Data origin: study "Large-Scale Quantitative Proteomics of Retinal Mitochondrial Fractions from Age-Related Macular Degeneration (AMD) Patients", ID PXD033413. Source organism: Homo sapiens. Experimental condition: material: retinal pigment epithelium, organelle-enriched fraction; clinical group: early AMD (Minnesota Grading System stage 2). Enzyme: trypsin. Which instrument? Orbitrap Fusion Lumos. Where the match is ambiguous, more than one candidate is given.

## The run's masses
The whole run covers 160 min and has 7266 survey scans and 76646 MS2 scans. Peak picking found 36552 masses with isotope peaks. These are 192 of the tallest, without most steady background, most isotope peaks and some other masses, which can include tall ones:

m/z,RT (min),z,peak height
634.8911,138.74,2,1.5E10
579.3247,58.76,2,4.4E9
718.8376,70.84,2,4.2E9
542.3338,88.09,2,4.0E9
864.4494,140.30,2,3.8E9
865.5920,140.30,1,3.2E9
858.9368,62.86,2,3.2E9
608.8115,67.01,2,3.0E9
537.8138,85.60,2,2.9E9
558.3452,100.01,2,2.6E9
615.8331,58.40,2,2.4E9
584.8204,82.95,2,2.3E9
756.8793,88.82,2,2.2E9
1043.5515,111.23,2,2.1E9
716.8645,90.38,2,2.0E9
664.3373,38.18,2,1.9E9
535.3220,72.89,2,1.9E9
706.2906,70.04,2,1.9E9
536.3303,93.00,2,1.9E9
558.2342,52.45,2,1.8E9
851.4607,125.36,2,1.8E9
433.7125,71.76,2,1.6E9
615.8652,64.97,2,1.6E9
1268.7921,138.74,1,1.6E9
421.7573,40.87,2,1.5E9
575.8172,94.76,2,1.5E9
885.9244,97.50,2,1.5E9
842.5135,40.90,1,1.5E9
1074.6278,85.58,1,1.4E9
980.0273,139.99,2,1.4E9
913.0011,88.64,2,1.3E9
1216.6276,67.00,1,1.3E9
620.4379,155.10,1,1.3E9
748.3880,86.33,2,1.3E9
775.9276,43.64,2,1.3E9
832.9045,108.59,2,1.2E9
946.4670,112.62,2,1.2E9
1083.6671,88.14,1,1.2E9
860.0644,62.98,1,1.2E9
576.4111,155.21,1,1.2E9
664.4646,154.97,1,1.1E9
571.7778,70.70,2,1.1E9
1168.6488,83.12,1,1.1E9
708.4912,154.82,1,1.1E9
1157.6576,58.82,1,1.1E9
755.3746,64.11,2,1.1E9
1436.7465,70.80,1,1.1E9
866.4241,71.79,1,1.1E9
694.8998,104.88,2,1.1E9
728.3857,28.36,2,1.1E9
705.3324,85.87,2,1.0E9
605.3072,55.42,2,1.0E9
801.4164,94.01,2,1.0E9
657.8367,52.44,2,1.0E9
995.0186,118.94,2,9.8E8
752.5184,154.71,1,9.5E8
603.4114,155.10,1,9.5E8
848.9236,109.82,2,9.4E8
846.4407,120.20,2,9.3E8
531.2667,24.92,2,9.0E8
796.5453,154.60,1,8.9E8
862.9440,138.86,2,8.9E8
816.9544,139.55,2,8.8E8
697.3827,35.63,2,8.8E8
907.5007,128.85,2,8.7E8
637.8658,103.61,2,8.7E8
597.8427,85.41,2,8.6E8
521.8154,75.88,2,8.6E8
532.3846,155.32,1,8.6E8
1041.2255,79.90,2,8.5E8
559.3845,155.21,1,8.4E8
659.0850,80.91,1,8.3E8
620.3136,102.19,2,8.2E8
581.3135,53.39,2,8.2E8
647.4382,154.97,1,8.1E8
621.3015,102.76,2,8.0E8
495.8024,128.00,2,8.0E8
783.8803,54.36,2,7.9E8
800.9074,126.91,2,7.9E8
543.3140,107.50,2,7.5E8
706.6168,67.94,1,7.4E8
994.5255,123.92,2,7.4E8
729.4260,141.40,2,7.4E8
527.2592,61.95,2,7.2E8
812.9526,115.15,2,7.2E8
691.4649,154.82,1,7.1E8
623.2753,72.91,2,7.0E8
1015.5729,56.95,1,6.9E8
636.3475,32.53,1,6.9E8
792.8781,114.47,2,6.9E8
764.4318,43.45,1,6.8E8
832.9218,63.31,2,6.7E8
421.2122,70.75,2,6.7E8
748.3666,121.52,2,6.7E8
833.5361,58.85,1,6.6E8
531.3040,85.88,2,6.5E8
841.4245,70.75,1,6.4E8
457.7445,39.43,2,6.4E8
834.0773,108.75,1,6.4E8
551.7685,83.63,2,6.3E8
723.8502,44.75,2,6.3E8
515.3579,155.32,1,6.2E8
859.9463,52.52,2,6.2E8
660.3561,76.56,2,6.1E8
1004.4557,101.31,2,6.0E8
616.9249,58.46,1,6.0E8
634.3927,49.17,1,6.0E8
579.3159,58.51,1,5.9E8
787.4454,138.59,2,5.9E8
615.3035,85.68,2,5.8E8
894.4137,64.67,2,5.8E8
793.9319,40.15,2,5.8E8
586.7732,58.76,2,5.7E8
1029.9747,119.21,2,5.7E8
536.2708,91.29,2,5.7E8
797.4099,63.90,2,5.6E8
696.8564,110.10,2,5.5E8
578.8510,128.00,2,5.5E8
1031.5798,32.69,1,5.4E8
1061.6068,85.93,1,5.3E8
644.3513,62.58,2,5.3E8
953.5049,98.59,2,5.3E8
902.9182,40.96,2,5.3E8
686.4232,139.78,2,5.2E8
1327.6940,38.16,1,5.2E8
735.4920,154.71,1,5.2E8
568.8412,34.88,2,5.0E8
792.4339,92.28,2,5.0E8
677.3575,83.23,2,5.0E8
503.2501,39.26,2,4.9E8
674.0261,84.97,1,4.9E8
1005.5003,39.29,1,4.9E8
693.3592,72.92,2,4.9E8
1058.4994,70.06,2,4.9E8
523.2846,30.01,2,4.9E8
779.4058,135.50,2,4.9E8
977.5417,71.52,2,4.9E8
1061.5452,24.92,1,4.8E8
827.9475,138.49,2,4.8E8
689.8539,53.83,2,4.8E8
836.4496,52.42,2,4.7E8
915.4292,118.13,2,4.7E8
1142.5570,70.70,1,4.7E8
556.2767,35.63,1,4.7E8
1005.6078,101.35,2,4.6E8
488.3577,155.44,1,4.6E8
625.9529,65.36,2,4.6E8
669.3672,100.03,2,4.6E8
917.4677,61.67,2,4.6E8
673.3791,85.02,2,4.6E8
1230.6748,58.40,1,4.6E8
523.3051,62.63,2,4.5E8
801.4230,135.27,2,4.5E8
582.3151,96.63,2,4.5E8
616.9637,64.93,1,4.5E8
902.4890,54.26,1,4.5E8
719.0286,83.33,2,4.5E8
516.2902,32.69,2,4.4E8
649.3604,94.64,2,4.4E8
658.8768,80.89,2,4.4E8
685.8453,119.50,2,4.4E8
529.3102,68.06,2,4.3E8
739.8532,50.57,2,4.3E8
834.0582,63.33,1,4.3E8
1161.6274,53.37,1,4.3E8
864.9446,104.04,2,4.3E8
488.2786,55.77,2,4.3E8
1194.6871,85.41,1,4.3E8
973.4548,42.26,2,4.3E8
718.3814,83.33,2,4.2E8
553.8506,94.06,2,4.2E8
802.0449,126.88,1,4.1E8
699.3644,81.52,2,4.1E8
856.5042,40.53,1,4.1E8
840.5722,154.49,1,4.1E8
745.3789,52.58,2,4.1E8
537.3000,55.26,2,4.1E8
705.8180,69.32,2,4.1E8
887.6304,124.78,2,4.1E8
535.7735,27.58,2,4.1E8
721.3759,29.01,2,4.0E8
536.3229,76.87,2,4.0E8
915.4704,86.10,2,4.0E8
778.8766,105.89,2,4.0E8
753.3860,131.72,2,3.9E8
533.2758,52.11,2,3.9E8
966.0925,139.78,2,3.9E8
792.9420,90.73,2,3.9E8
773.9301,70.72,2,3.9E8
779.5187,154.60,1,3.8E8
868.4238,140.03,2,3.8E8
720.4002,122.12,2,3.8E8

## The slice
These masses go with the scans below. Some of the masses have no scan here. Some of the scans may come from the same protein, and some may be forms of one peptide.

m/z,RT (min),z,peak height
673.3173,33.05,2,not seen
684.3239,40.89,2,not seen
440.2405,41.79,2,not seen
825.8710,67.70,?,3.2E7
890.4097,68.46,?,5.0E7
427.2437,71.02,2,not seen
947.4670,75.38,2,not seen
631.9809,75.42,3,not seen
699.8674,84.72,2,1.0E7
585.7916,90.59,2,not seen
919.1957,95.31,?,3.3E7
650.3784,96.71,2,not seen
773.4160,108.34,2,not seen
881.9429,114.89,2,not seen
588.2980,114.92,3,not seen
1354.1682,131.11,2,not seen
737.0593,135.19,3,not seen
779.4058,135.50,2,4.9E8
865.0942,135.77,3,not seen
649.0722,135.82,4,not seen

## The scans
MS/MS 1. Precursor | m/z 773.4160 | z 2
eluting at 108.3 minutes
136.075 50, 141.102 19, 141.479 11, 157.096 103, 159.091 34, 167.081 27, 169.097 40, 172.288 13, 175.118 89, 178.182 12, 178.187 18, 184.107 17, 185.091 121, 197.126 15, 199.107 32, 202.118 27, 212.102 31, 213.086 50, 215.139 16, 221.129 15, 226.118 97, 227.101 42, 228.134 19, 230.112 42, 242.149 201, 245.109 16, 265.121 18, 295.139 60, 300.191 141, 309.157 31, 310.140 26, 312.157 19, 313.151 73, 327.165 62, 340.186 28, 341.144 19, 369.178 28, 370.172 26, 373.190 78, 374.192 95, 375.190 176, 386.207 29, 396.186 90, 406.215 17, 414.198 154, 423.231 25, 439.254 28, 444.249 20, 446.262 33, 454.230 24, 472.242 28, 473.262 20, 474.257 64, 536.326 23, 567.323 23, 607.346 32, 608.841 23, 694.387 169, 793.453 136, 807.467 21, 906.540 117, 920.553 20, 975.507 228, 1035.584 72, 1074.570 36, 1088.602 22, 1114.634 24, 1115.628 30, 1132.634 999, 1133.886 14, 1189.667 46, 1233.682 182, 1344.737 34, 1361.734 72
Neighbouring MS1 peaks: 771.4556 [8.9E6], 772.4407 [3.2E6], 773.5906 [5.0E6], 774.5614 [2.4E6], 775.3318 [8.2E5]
Ion assignments:
- 157.096: a2
- 167.081: b2-H2O
- 175.118: y1
- 185.091: b2
- 197.126: LT-H2O internal
- 199.107: TP internal
- 202.118: QT-CO internal
- 212.102: QT-H2O internal
- 215.139: LT internal
- 226.118: PQ internal
- 227.101: PE internal
- 230.112: QT internal
- 295.139: b3-H2O
- 300.191: LVS internal
- 309.157: PQT-H2O internal
- 313.151: b3
- 327.165: PQT internal
- 340.186: PEL internal
- 396.186: b4-H2O
- 414.198: b4
- 423.231: y3
- 439.254: PELV internal
- 694.387: y6
- 793.453: y7
- 906.540: y8
- 1035.584: y9
- 1114.634: y10-H2O
- 1115.628: y10-H2O 13C
- 1132.634: y10
- 1233.682: y11
- 1361.734: y12
Top hit: SPQTPELVSALTFR (confidence 0.99)
Source protein: Constitutive coactivator of PPAR-gamma-like protein 2 (FAM120C, Q9NX05)

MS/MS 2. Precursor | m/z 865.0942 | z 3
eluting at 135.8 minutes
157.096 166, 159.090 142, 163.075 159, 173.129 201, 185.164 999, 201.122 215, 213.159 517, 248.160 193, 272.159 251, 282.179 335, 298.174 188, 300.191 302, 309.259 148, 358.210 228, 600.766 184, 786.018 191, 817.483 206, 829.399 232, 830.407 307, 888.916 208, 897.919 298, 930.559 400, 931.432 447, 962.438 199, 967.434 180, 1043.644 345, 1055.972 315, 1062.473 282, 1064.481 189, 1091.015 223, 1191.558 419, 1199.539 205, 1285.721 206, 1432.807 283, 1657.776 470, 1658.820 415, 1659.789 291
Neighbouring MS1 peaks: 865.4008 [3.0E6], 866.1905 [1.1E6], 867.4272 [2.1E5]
Ion assignments:
- 159.090: immonium W
- 173.129: LS-CO internal
- 185.164: a2
- 201.122: LS internal
- 213.159: b2
- 248.160: y2
- 272.159: SLA internal
- 282.179: b3-H2O
- 300.191: b3
- 358.210: y3-H2O
- 829.399: y13²⁺
- 888.916: y14-H2O²⁺
- 897.919: y14²⁺
- 931.432: y7
- 962.438: y15²⁺
- 1062.473: y8
- 1091.015: y17²⁺
- 1199.539: y9
- 1657.776: y13
Top hit: VLSLAWEHPFLTHMFC(cam)TFQTK (confidence 0.99)
Source protein: Protein kinase C theta type (PRKCQ, Q04759)

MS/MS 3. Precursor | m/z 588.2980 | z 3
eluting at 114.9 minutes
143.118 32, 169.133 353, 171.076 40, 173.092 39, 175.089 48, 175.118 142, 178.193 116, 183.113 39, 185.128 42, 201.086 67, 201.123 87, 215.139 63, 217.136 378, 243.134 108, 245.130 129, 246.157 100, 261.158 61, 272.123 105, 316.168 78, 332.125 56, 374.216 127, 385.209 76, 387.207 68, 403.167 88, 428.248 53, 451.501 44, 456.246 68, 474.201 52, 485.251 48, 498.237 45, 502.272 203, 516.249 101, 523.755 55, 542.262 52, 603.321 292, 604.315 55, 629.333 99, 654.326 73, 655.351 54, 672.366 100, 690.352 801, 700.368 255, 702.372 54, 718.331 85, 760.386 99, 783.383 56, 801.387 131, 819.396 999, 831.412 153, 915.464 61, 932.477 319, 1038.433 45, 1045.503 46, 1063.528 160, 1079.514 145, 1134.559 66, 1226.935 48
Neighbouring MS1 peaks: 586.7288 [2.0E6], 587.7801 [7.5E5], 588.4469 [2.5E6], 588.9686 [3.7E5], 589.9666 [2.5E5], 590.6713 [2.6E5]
Ion assignments:
- 173.092: AE-CO internal
- 175.118: y1
- 185.128: AL internal
- 201.086: AE internal
- 215.139: IE-CO internal
- 217.136: a2
- 243.134: IE internal
- 245.130: b2
- 246.157: y2
- 272.123: AEA internal
- 316.168: b3
- 332.125: MAE internal
- 374.216: y3
- 385.209: AEAL internal
- 387.207: ALAM internal
- 403.167: MAEA internal
- 485.251: y4-NH3
- 498.237: b5-H2O
- 502.272: y4
- 516.249: b5
- 523.755: y9-NH3²⁺
- 603.321: y5
- 629.333: b6
- 690.352: y6
- 700.368: b7
- 801.387: y7-H2O
- 819.396: y7
- 831.412: b8
- 915.464: y8-NH3
- 932.477: y8
- 1045.503: y9-H2O
- 1063.528: y9
- 1134.559: y10
Top hit: LMAEALAMIESTQQAR (confidence 0.99)
Source protein: Protein kinase C theta type (PRKCQ, Q04759)

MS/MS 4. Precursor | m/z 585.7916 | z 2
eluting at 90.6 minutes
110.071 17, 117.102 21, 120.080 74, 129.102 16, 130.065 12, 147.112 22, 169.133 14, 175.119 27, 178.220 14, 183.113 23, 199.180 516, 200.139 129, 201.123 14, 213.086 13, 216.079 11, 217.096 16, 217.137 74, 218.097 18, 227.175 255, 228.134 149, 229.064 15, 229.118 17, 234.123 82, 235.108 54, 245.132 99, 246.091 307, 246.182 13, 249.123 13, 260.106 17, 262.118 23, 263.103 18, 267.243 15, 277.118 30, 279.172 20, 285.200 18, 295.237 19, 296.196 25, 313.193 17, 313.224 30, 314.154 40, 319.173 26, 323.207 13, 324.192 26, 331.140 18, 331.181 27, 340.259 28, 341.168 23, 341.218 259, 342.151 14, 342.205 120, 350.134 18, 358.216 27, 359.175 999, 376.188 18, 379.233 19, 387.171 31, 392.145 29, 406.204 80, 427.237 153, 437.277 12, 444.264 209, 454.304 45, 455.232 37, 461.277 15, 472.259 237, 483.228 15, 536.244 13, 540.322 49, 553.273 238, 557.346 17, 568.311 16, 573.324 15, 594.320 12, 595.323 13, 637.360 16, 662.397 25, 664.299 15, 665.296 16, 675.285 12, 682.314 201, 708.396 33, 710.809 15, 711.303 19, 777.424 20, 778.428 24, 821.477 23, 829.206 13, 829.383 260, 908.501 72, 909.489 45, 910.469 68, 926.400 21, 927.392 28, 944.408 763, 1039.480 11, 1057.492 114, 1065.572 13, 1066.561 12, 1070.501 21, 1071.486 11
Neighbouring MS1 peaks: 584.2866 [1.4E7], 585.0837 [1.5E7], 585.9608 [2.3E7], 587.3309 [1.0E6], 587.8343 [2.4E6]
Ion assignments:
- 120.080: immonium F
- 175.119: y1
- 199.180: a2
- 227.175: b2
- 319.173: y3
- 324.192: b3-H2O
- 342.205: b3
- 376.188: LDF internal
- 392.145: DFE internal
- 406.204: y4
- 536.244: y5-NH3
- 553.273: y5
- 664.299: y6-H2O
- 682.314: y6
- 829.383: y7
- 926.400: y8-H2O
- 927.392: y8-NH3
- 944.408: y8
- 1039.480: y9-H2O
- 1057.492: y9
Top hit: LLDFEFSSGR (confidence 0.99)
Source protein: GDH/6PGL endoplasmic bifunctional protein (H6PD, O95479)

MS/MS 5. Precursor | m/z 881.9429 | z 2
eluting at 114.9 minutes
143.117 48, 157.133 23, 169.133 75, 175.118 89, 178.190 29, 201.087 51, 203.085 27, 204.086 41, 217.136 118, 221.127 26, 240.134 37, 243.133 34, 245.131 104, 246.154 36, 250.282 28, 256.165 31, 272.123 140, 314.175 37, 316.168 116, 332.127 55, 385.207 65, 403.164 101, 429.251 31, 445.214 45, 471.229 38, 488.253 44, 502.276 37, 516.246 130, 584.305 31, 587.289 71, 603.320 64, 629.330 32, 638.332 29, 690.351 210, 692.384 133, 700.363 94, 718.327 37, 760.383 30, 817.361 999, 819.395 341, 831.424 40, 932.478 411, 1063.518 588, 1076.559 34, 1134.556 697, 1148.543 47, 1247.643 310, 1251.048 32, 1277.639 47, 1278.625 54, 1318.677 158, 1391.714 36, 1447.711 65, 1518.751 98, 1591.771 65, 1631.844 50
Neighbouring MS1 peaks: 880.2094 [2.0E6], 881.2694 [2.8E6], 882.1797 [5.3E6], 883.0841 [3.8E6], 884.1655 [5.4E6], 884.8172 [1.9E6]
The same neutral mass as scan 3, in a different charge state and at about the same time. Recurring here: that scan's y2, y4, y5, y6, y7, y8, y9 and y10.
Ion assignments:
- 175.118: y1
- 201.087: AE internal
- 203.085: MA internal
- 217.136: a2
- 243.133: IE internal
- 245.131: b2
- 246.154: y2
- 256.165: ALA internal
- 272.123: AEA internal
- 316.168: b3
- 332.127: MAE internal
- 385.207: AEAL internal
- 403.164: MAEA internal
- 429.251: LAMI internal
- 445.214: b4
- 488.253: a5
- 502.276: y4
- 516.246: b5
- 603.320: y5
- 629.330: b6
- 690.351: y6
- 700.363: b7
- 819.395: y7
- 932.478: y8
- 1063.518: y9
- 1134.556: y10
- 1247.643: y11
- 1318.677: y12
- 1447.711: y13
- 1518.751: y14
Top hit: LMAEALAMIESTQQAR (confidence 0.99)
Source protein: Protein kinase C theta type (PRKCQ, Q04759)

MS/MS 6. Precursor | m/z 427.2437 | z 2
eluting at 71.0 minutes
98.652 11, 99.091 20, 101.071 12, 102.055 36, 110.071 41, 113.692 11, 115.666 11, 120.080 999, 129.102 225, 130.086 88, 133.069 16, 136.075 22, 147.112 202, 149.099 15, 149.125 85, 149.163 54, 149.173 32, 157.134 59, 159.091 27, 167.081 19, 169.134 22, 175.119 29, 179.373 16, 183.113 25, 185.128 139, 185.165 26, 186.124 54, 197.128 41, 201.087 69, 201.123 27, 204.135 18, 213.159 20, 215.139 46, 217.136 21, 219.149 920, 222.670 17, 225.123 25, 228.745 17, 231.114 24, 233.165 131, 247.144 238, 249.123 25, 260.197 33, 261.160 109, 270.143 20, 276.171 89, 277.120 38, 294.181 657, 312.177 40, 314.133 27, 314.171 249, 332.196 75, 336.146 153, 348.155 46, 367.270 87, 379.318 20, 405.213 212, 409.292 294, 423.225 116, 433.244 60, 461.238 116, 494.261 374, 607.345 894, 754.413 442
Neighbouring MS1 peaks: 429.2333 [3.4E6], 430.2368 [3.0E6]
Ion assignments:
- 102.055: immonium E
- 120.080: immonium F
- 129.102: y1-H2O
- 130.086: y1-NH3
- 147.112: y1
- 157.134: LA-CO internal
- 185.128: LA internal
- 201.087: AE internal
- 219.149: a2
- 233.165: FL-CO internal
- 247.144: b2
- 249.123: EF-CO internal
- 261.160: FL internal
- 276.171: y2-H2O
- 277.120: EF internal
- 294.181: y2
- 314.171: LAE internal
- 332.196: FLA internal
- 348.155: AEF internal
- 405.213: y3-H2O
- 423.225: y3
- 461.238: FLAE internal
- 494.261: y4
- 607.345: y5
- 754.413: y6
Top hit: VFLAEFK (confidence 0.99)
Source protein: Protein kinase C theta type (PRKCQ, Q04759)

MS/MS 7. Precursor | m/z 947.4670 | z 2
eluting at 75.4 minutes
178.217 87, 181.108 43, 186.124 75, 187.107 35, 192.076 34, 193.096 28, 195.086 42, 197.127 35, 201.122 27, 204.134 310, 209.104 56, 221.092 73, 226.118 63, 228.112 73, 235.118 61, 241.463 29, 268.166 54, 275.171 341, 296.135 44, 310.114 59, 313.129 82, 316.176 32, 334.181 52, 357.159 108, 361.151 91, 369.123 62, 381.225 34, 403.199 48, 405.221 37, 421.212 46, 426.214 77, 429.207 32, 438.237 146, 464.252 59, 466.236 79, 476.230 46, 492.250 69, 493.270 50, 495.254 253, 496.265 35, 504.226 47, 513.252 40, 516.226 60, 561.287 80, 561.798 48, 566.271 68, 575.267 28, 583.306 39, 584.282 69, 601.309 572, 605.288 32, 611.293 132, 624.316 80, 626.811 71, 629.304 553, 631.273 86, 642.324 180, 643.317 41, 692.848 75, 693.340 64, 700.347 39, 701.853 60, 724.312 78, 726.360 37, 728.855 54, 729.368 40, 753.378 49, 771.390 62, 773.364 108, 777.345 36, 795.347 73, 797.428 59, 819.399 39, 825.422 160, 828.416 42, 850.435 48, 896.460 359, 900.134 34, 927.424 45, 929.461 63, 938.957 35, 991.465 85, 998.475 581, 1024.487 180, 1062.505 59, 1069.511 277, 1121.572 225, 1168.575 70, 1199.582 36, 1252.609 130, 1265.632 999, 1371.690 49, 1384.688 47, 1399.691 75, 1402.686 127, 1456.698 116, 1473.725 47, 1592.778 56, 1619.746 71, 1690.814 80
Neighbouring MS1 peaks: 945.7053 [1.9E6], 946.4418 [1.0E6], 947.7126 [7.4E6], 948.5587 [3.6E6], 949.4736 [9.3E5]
Ion assignments:
- 181.108: AH-CO internal
- 186.124: y2-H2O
- 187.107: y2-NH3
- 193.096: a2
- 197.127: PV internal
- 201.122: LS internal
- 204.134: y2
- 209.104: AH internal
- 221.092: b2
- 226.118: PQ internal
- 235.118: HP internal
- 268.166: PVA internal
- 275.171: y3
- 296.135: SAH internal
- 334.181: b3
- 357.159: PQM internal
- 403.199: b4-H2O
- 405.221: AHPV internal
- 421.212: b4
- 438.237: y4
- 464.252: a5
- 492.250: b5
- 495.254: y5
- 504.226: PQMF internal
- 561.287: b11²⁺
- 601.309: a6
- 611.293: b6-H2O
- 624.316: PVAPQM internal
- 626.811: b12²⁺
- 629.304: b6
- 642.324: y6
- 693.340: y13-NH3²⁺
- 700.347: b13²⁺
- 701.853: y13²⁺
- 724.312: PQMFGY internal
- 726.360: b7
- 728.855: b14²⁺
- 773.364: y7
- 797.428: a8
- 825.422: b8
- 828.416: y16-H2O²⁺
- 896.460: b9
- 938.957: parent-NH3²⁺
- 998.475: y9
- 1069.511: y10
- 1121.572: b11
- 1168.575: y11
- 1252.609: b12
- 1265.632: y12
- 1371.690: a13
- 1399.691: b13
- 1402.686: y13
- 1456.698: b14
- 1473.725: y14
- 1619.746: b15
- 1690.814: b16
Top hit: YGLSAHPVAPQMFGYAGK (confidence 0.99)
Source protein: Sterol carrier protein 2 (SCP2, P22307)

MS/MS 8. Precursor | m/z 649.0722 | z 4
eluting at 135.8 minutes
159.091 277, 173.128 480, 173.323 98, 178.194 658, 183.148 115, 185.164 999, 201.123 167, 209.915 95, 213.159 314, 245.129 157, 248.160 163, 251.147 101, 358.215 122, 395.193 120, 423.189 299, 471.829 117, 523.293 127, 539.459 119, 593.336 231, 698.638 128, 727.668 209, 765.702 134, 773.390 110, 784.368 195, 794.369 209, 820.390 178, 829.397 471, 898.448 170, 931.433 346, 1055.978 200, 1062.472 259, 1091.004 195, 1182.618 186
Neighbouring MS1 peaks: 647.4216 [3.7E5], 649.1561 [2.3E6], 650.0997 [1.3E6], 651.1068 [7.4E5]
The same neutral mass as scan 2, at another charge and at about the same time. The peaks in common include that scan's b2, y2, y7, y8, y13²⁺ and y17²⁺.
Ion assignments:
- 159.091: immonium W
- 173.128: LS-CO internal
- 185.164: a2
- 201.123: LS internal
- 213.159: b2
- 245.129: PF internal
- 248.160: y2
- 358.215: PFL internal
- 727.668: y17³⁺
- 784.368: y6
- 794.369: y19³⁺
- 820.390: y13-H2O²⁺
- 829.397: y13²⁺
- 931.433: y7
- 1062.472: y8
- 1091.004: y17²⁺
Top hit: VLSLAWEHPFLTHMFC(cam)TFQTK (confidence 0.90)
Source protein: Protein kinase C theta type (PRKCQ, Q04759)

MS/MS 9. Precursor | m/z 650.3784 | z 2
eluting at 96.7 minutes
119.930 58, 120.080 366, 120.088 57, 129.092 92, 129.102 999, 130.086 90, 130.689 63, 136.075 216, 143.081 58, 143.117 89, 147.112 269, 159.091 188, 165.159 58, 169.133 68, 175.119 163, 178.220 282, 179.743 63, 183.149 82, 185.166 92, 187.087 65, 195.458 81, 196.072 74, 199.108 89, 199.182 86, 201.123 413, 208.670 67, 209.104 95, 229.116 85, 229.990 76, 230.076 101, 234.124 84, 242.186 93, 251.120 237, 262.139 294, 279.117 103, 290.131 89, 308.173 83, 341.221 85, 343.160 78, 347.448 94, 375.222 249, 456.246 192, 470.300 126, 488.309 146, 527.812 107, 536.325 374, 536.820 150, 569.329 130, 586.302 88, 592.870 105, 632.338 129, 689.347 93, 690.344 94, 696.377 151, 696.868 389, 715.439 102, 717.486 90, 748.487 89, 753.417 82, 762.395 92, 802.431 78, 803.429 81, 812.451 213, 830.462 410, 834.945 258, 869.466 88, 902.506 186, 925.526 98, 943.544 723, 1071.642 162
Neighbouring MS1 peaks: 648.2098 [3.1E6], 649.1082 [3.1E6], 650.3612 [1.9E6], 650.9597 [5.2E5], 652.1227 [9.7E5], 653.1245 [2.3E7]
Ion assignments:
- 129.102: y1-H2O
- 130.086: y1-NH3
- 147.112: y1
- 201.123: a2
- 229.116: b2
- 262.139: y2
- 341.221: NIL internal
- 343.160: LDN internal
- 375.222: y3
- 456.246: LDNI internal
- 470.300: b4
- 488.309: y4
- 527.812: y9-NH3²⁺
- 536.325: y9²⁺
- 592.870: y10²⁺
- 715.439: y6
- 812.451: b7
- 830.462: y7
- 925.526: b8
- 943.544: y8
- 1071.642: y9
Top hit: DLKLDNILLDK (confidence 0.99)
Source protein: Protein kinase C theta type (PRKCQ, Q04759)

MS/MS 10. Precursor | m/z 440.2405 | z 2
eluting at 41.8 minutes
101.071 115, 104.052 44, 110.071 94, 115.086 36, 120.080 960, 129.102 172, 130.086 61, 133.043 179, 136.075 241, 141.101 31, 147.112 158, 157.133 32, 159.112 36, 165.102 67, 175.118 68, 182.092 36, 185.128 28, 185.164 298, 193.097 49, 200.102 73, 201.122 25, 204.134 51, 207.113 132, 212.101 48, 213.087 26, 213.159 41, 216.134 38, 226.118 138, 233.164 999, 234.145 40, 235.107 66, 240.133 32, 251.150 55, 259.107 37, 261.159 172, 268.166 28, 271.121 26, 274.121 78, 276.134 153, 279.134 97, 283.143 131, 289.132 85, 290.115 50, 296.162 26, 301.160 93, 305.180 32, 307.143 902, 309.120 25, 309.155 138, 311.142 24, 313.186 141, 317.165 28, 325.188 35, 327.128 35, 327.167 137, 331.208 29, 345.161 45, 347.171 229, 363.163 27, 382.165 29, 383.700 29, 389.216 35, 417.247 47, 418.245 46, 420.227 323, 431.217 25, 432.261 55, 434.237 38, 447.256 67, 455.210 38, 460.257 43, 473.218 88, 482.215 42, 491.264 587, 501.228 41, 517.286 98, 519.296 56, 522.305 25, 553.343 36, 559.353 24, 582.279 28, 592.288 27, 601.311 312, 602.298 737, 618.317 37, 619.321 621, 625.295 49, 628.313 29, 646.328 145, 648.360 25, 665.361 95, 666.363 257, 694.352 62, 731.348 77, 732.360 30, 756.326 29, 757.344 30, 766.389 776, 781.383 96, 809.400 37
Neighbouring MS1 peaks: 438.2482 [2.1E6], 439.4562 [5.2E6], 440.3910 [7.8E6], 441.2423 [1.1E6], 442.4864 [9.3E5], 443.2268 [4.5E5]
Ion assignments:
- 101.071: immonium Q
- 120.080: immonium F
- 129.102: y1-H2O
- 130.086: y1-NH3
- 133.043: immonium C(cam)
- 147.112: y1
- 157.133: AL-CO internal
- 185.128: AL internal
- 200.102: QA internal
- 233.164: a2
- 261.159: b2
- 274.121: LC(cam) internal
- 276.134: FQ internal
- 289.132: y2-H2O
- 290.115: y2-NH3
- 307.143: y2
- 313.186: QAL internal
- 345.161: ALC(cam) internal
- 347.171: FQA internal
- 383.700: y6²⁺
- 389.216: b3
- 420.227: y3
- 432.261: a4
- 460.257: b4
- 473.218: QALC(cam) internal
- 491.264: y4
- 602.298: y5-NH3
- 619.321: y5
- 766.389: y6
Top hit: IFQALC(cam)K (confidence 0.99)
Source protein: Solute carrier family 12 member 2 (SLC12A2, P55011)

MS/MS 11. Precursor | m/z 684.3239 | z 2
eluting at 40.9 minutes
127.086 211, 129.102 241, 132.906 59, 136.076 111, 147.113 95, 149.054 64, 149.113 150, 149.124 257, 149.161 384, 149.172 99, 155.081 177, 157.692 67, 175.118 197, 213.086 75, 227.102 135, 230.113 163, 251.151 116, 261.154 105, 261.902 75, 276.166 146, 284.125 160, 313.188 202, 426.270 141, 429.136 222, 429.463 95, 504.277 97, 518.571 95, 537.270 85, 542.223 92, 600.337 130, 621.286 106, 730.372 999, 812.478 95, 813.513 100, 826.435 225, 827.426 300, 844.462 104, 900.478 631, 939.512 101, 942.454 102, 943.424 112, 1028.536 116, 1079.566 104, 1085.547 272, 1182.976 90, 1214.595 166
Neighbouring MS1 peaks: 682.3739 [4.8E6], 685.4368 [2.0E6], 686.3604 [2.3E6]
Ion assignments:
- 129.102: y1-H2O
- 147.113: y1
- 261.154: y2
- 429.136: b3
- 542.223: b4
- 600.337: y5
- 826.435: y7
- 939.512: y8
Top hit: MC(cam)HLPEPELNK (confidence 0.90)
Source protein: Protein kinase C theta type (PRKCQ, Q04759)

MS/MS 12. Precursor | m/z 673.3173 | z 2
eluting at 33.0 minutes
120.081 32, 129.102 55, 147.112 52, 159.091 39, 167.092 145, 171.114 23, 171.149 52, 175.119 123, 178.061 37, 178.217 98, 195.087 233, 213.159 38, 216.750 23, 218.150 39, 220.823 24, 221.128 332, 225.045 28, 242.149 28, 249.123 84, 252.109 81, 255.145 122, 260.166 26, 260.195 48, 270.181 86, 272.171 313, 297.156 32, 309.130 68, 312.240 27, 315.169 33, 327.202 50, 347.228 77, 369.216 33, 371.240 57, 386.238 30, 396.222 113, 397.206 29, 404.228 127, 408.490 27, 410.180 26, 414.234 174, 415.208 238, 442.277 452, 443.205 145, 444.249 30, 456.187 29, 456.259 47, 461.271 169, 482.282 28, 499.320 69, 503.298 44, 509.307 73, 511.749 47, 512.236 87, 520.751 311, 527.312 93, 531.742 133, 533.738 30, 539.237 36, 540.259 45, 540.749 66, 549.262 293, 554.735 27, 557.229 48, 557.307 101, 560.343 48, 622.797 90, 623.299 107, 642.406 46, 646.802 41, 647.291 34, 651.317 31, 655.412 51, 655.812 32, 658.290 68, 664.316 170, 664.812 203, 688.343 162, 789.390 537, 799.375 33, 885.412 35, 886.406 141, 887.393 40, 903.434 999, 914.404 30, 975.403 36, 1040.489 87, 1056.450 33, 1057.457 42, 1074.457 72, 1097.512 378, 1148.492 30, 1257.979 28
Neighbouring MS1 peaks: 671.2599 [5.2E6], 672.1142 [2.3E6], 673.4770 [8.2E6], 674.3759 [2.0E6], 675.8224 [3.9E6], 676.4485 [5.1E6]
Ion assignments:
- 120.081: immonium F
- 167.092: GH-CO internal
- 171.114: AV internal
- 175.119: y1
- 195.087: GH internal
- 221.128: a2
- 249.123: b2
- 252.109: HN internal
- 255.145: y2-NH3
- 272.171: y2
- 309.130: GHN internal
- 371.240: y3
- 410.180: GHNT internal
- 415.208: a4
- 442.277: y4
- 443.205: b4
- 511.749: y9-H2O²⁺
- 512.236: y9-NH3²⁺
- 520.751: y9²⁺
- 539.237: b5-H2O
- 540.259: y10-H2O²⁺
- 540.749: y10-NH3²⁺
- 549.262: y10²⁺
- 557.307: y5
- 622.797: y11²⁺
- 623.299: y11²⁺ 13C
- 658.290: b6
- 664.316: parent-H2O²⁺
- 664.812: parent-NH3²⁺
- 688.343: y6
- 789.390: y7
- 886.406: y8-NH3
- 903.434: y8
- 975.403: b9
- 1040.489: y9
- 1056.450: b10-H2O
- 1057.457: b10-H2O 13C
- 1074.457: b10
- 1097.512: y10
Top hit: TFGHNTMDAVPR (confidence 0.99)
Source protein: Solute carrier family 12 member 2 (SLC12A2, P55011)

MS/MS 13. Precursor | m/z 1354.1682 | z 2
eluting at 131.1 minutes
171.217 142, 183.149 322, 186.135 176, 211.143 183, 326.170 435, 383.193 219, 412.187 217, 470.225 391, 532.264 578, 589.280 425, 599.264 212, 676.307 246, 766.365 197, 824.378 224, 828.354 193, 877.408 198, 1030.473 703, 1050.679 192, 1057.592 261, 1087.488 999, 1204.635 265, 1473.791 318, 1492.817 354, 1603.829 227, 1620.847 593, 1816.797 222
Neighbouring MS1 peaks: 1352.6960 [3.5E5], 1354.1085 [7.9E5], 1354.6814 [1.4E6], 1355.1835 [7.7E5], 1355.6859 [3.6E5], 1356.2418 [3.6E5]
Ion assignments:
- 183.149: PL-CO internal
- 211.143: PL internal
- 326.170: PID internal
- 383.193: GPID internal
- 532.264: y5
- 589.280: y6
- 676.307: y7
- 1030.473: y11
- 1057.592: b9
- 1087.488: y12
- 1473.791: b13-H2O
- 1603.829: b14-NH3
- 1620.847: b14
Top hit: FLKPLIDTEFSSIEGPGAESGPIDST (confidence 0.60)
Source protein: Cyclic nucleotide-gated channel alpha-1 (CNGA1, P29973), if the peptide is right

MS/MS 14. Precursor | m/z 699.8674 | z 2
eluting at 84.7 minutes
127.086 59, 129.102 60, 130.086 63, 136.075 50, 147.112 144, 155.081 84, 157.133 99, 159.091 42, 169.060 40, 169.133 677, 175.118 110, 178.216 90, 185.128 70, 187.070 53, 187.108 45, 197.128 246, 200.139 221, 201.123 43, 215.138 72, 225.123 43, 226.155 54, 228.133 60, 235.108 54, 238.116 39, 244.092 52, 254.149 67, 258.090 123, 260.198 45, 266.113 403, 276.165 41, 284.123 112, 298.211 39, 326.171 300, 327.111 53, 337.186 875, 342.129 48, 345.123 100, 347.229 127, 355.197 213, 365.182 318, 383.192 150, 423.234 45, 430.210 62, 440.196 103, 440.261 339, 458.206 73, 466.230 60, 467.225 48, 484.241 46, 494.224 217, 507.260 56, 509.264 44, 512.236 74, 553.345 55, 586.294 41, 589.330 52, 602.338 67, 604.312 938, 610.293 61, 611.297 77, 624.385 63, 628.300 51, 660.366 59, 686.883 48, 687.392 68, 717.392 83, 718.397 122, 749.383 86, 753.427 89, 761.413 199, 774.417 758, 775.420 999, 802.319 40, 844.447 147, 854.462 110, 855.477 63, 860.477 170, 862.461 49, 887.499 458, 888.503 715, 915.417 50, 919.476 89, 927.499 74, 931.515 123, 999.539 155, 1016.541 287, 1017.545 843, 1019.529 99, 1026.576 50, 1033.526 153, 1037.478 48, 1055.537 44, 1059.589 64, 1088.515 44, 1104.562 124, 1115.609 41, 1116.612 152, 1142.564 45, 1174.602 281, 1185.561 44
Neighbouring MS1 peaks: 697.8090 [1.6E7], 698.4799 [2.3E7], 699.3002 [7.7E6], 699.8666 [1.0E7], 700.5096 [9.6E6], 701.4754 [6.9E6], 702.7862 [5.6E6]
Ion assignments:
- 129.102: y1-H2O
- 130.086: y1-NH3
- 147.112: y1
- 169.060: b2-H2O
- 187.070: b2
- 254.149: GPV internal
- 260.198: y2
- 266.113: b3-H2O
- 284.123: b3
- 326.171: PVE internal
- 327.111: PC(cam)S-H2O internal
- 345.123: PC(cam)S internal
- 347.229: y3
- 355.197: a4
- 365.182: b4-H2O
- 383.192: b4
- 458.206: LPC(cam)S internal
- 484.241: a5
- 494.224: b5-H2O
- 507.260: y4
- 512.236: b5
- 586.294: y5-H2O
- 604.312: y5
- 717.392: y6
- 774.417: y7
- 887.499: y8
- 1016.541: y9
- 1115.609: y10
Top hit: EGPVEIGLPC(cam)SIK (confidence 0.99)
Source protein: Protein kinase C theta type (PRKCQ, Q04759)

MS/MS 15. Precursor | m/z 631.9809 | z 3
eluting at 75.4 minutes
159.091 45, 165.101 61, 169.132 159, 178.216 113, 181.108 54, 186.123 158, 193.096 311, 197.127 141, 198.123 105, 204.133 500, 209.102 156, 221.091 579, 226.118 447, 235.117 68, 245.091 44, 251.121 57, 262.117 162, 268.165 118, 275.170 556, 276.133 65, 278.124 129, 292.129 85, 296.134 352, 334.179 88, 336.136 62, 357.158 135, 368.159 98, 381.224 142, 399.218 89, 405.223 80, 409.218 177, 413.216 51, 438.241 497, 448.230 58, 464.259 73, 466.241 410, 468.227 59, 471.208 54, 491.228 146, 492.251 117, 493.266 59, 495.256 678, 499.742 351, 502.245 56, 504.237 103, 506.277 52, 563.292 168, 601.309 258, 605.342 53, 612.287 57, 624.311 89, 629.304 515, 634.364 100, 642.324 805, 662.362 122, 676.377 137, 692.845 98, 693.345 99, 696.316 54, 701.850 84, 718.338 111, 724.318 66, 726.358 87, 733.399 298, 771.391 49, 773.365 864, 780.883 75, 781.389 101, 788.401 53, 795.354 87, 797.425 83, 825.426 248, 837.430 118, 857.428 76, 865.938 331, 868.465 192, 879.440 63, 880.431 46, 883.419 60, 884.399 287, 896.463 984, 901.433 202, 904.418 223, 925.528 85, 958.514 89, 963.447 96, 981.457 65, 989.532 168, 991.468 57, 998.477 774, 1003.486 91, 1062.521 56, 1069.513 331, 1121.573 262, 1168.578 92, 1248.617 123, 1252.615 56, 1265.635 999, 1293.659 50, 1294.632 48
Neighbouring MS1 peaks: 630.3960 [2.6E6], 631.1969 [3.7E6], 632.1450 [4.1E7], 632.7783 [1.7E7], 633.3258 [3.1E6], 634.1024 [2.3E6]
Same neutral mass as scan 7, at another charge and at about the same time. Shared peaks include that scan's y5, y6, y7, y9, y10, y11, y12 and y13²⁺.
Ion assignments:
- 169.132: PV-CO internal
- 181.108: AH-CO internal
- 186.123: y2-H2O
- 193.096: a2
- 197.127: PV internal
- 198.123: PQ-CO internal
- 204.133: y2
- 209.102: AH internal
- 221.091: b2
- 226.118: PQ internal
- 235.117: HP internal
- 268.165: PVA internal
- 275.170: y3
- 278.124: SAH-H2O internal
- 292.129: GYA internal
- 296.134: SAH internal
- 334.179: b3
- 336.136: MFG internal
- 357.158: PQM internal
- 368.159: FGY internal
- 405.223: AHPV internal
- 409.218: LSAH internal
- 413.216: b8²⁺
- 491.228: y9-NH3²⁺
- 495.256: y5
- 499.742: y9²⁺
- 601.309: a6
- 629.304: b6
- 642.324: y6
- 701.850: y13²⁺
- 726.358: b7
- 773.365: y7
- 780.883: y15²⁺
- 781.389: y15²⁺ 13C
- 797.425: a8
- 825.426: b8
- 837.430: y16²⁺
- 857.428: y17-NH3²⁺
- 865.938: y17²⁺
- 868.465: a9
- 884.399: y8-NH3
- 896.463: b9
- 981.457: y9-NH3
- 998.477: y9
- 1069.513: y10
- 1121.573: b11
- 1168.578: y11
- 1248.617: y12-NH3
- 1252.615: b12
- 1265.635: y12
Top hit: YGLSAHPVAPQMFGYAGK (confidence 0.99)
Source protein: Sterol carrier protein 2 (SCP2, P22307)

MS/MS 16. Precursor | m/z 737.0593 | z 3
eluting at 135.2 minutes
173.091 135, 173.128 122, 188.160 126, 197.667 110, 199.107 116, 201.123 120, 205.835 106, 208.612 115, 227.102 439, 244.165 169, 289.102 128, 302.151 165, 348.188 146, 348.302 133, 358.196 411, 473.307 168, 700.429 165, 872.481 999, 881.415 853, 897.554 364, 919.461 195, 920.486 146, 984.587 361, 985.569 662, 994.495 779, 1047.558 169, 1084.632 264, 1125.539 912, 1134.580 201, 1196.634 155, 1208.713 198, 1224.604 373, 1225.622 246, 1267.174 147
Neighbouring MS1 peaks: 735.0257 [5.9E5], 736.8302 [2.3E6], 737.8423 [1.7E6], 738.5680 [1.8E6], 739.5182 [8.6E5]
Ion assignments:
- 244.165: y2
- 473.307: y4
- 700.429: y6
- 872.481: y8
- 881.415: b7
- 919.461: b16²⁺
- 985.569: y9
- 994.495: b8
- 1084.632: y10
- 1125.539: b9
- 1224.604: b10
Top hit: FRIDFSDIMVLGDINTKPK (confidence 0.99)
Source protein: Solute carrier family 12 member 2 (SLC12A2, P55011)

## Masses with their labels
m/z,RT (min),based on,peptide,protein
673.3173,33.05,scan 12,TFGHNTMDAVPR,SLC12A2
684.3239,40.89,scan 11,MC(cam)HLPEPELNK,PRKCQ
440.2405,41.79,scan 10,IFQALC(cam)K,SLC12A2
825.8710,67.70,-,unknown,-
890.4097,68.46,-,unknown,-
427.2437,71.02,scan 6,VFLAEFK,PRKCQ
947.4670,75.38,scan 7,YGLSAHPVAPQMFGYAGK,SCP2
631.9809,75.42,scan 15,YGLSAHPVAPQMFGYAGK,SCP2
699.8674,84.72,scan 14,EGPVEIGLPC(cam)SIK,PRKCQ
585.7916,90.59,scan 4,LLDFEFSSGR,H6PD
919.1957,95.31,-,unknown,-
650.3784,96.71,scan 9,DLKLDNILLDK,PRKCQ
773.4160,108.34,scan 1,SPQTPELVSALTFR,FAM120C
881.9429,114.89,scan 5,LMAEALAMIESTQQAR,PRKCQ
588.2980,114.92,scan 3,LMAEALAMIESTQQAR,PRKCQ
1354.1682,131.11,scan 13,FLKPLIDTEFSSIEGPGAESGPIDST (uncertain),"CNGA1, if the peptide is right"
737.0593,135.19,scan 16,FRIDFSDIMVLGDINTKPK,SLC12A2
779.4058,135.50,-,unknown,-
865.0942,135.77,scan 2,VLSLAWEHPFLTHMFC(cam)TFQTK,PRKCQ
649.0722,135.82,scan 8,VLSLAWEHPFLTHMFC(cam)TFQTK,PRKCQ

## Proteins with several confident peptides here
- Scans 2, 3, 5, 6, 8, 9, 11 and 14: 6 peptides of Protein kinase C theta type (PRKCQ, Q04759). These scans cover residues 287-302, 313-325, 356-366, 394-400, 431-451 and 504-514 of its 706 residues.
- Scans 10, 12 and 16: 3 peptides of Solute carrier family 12 member 2 (SLC12A2, P55011). These scans cover residues 212-223, 625-631 and 1079-1097 of its 1212 residues.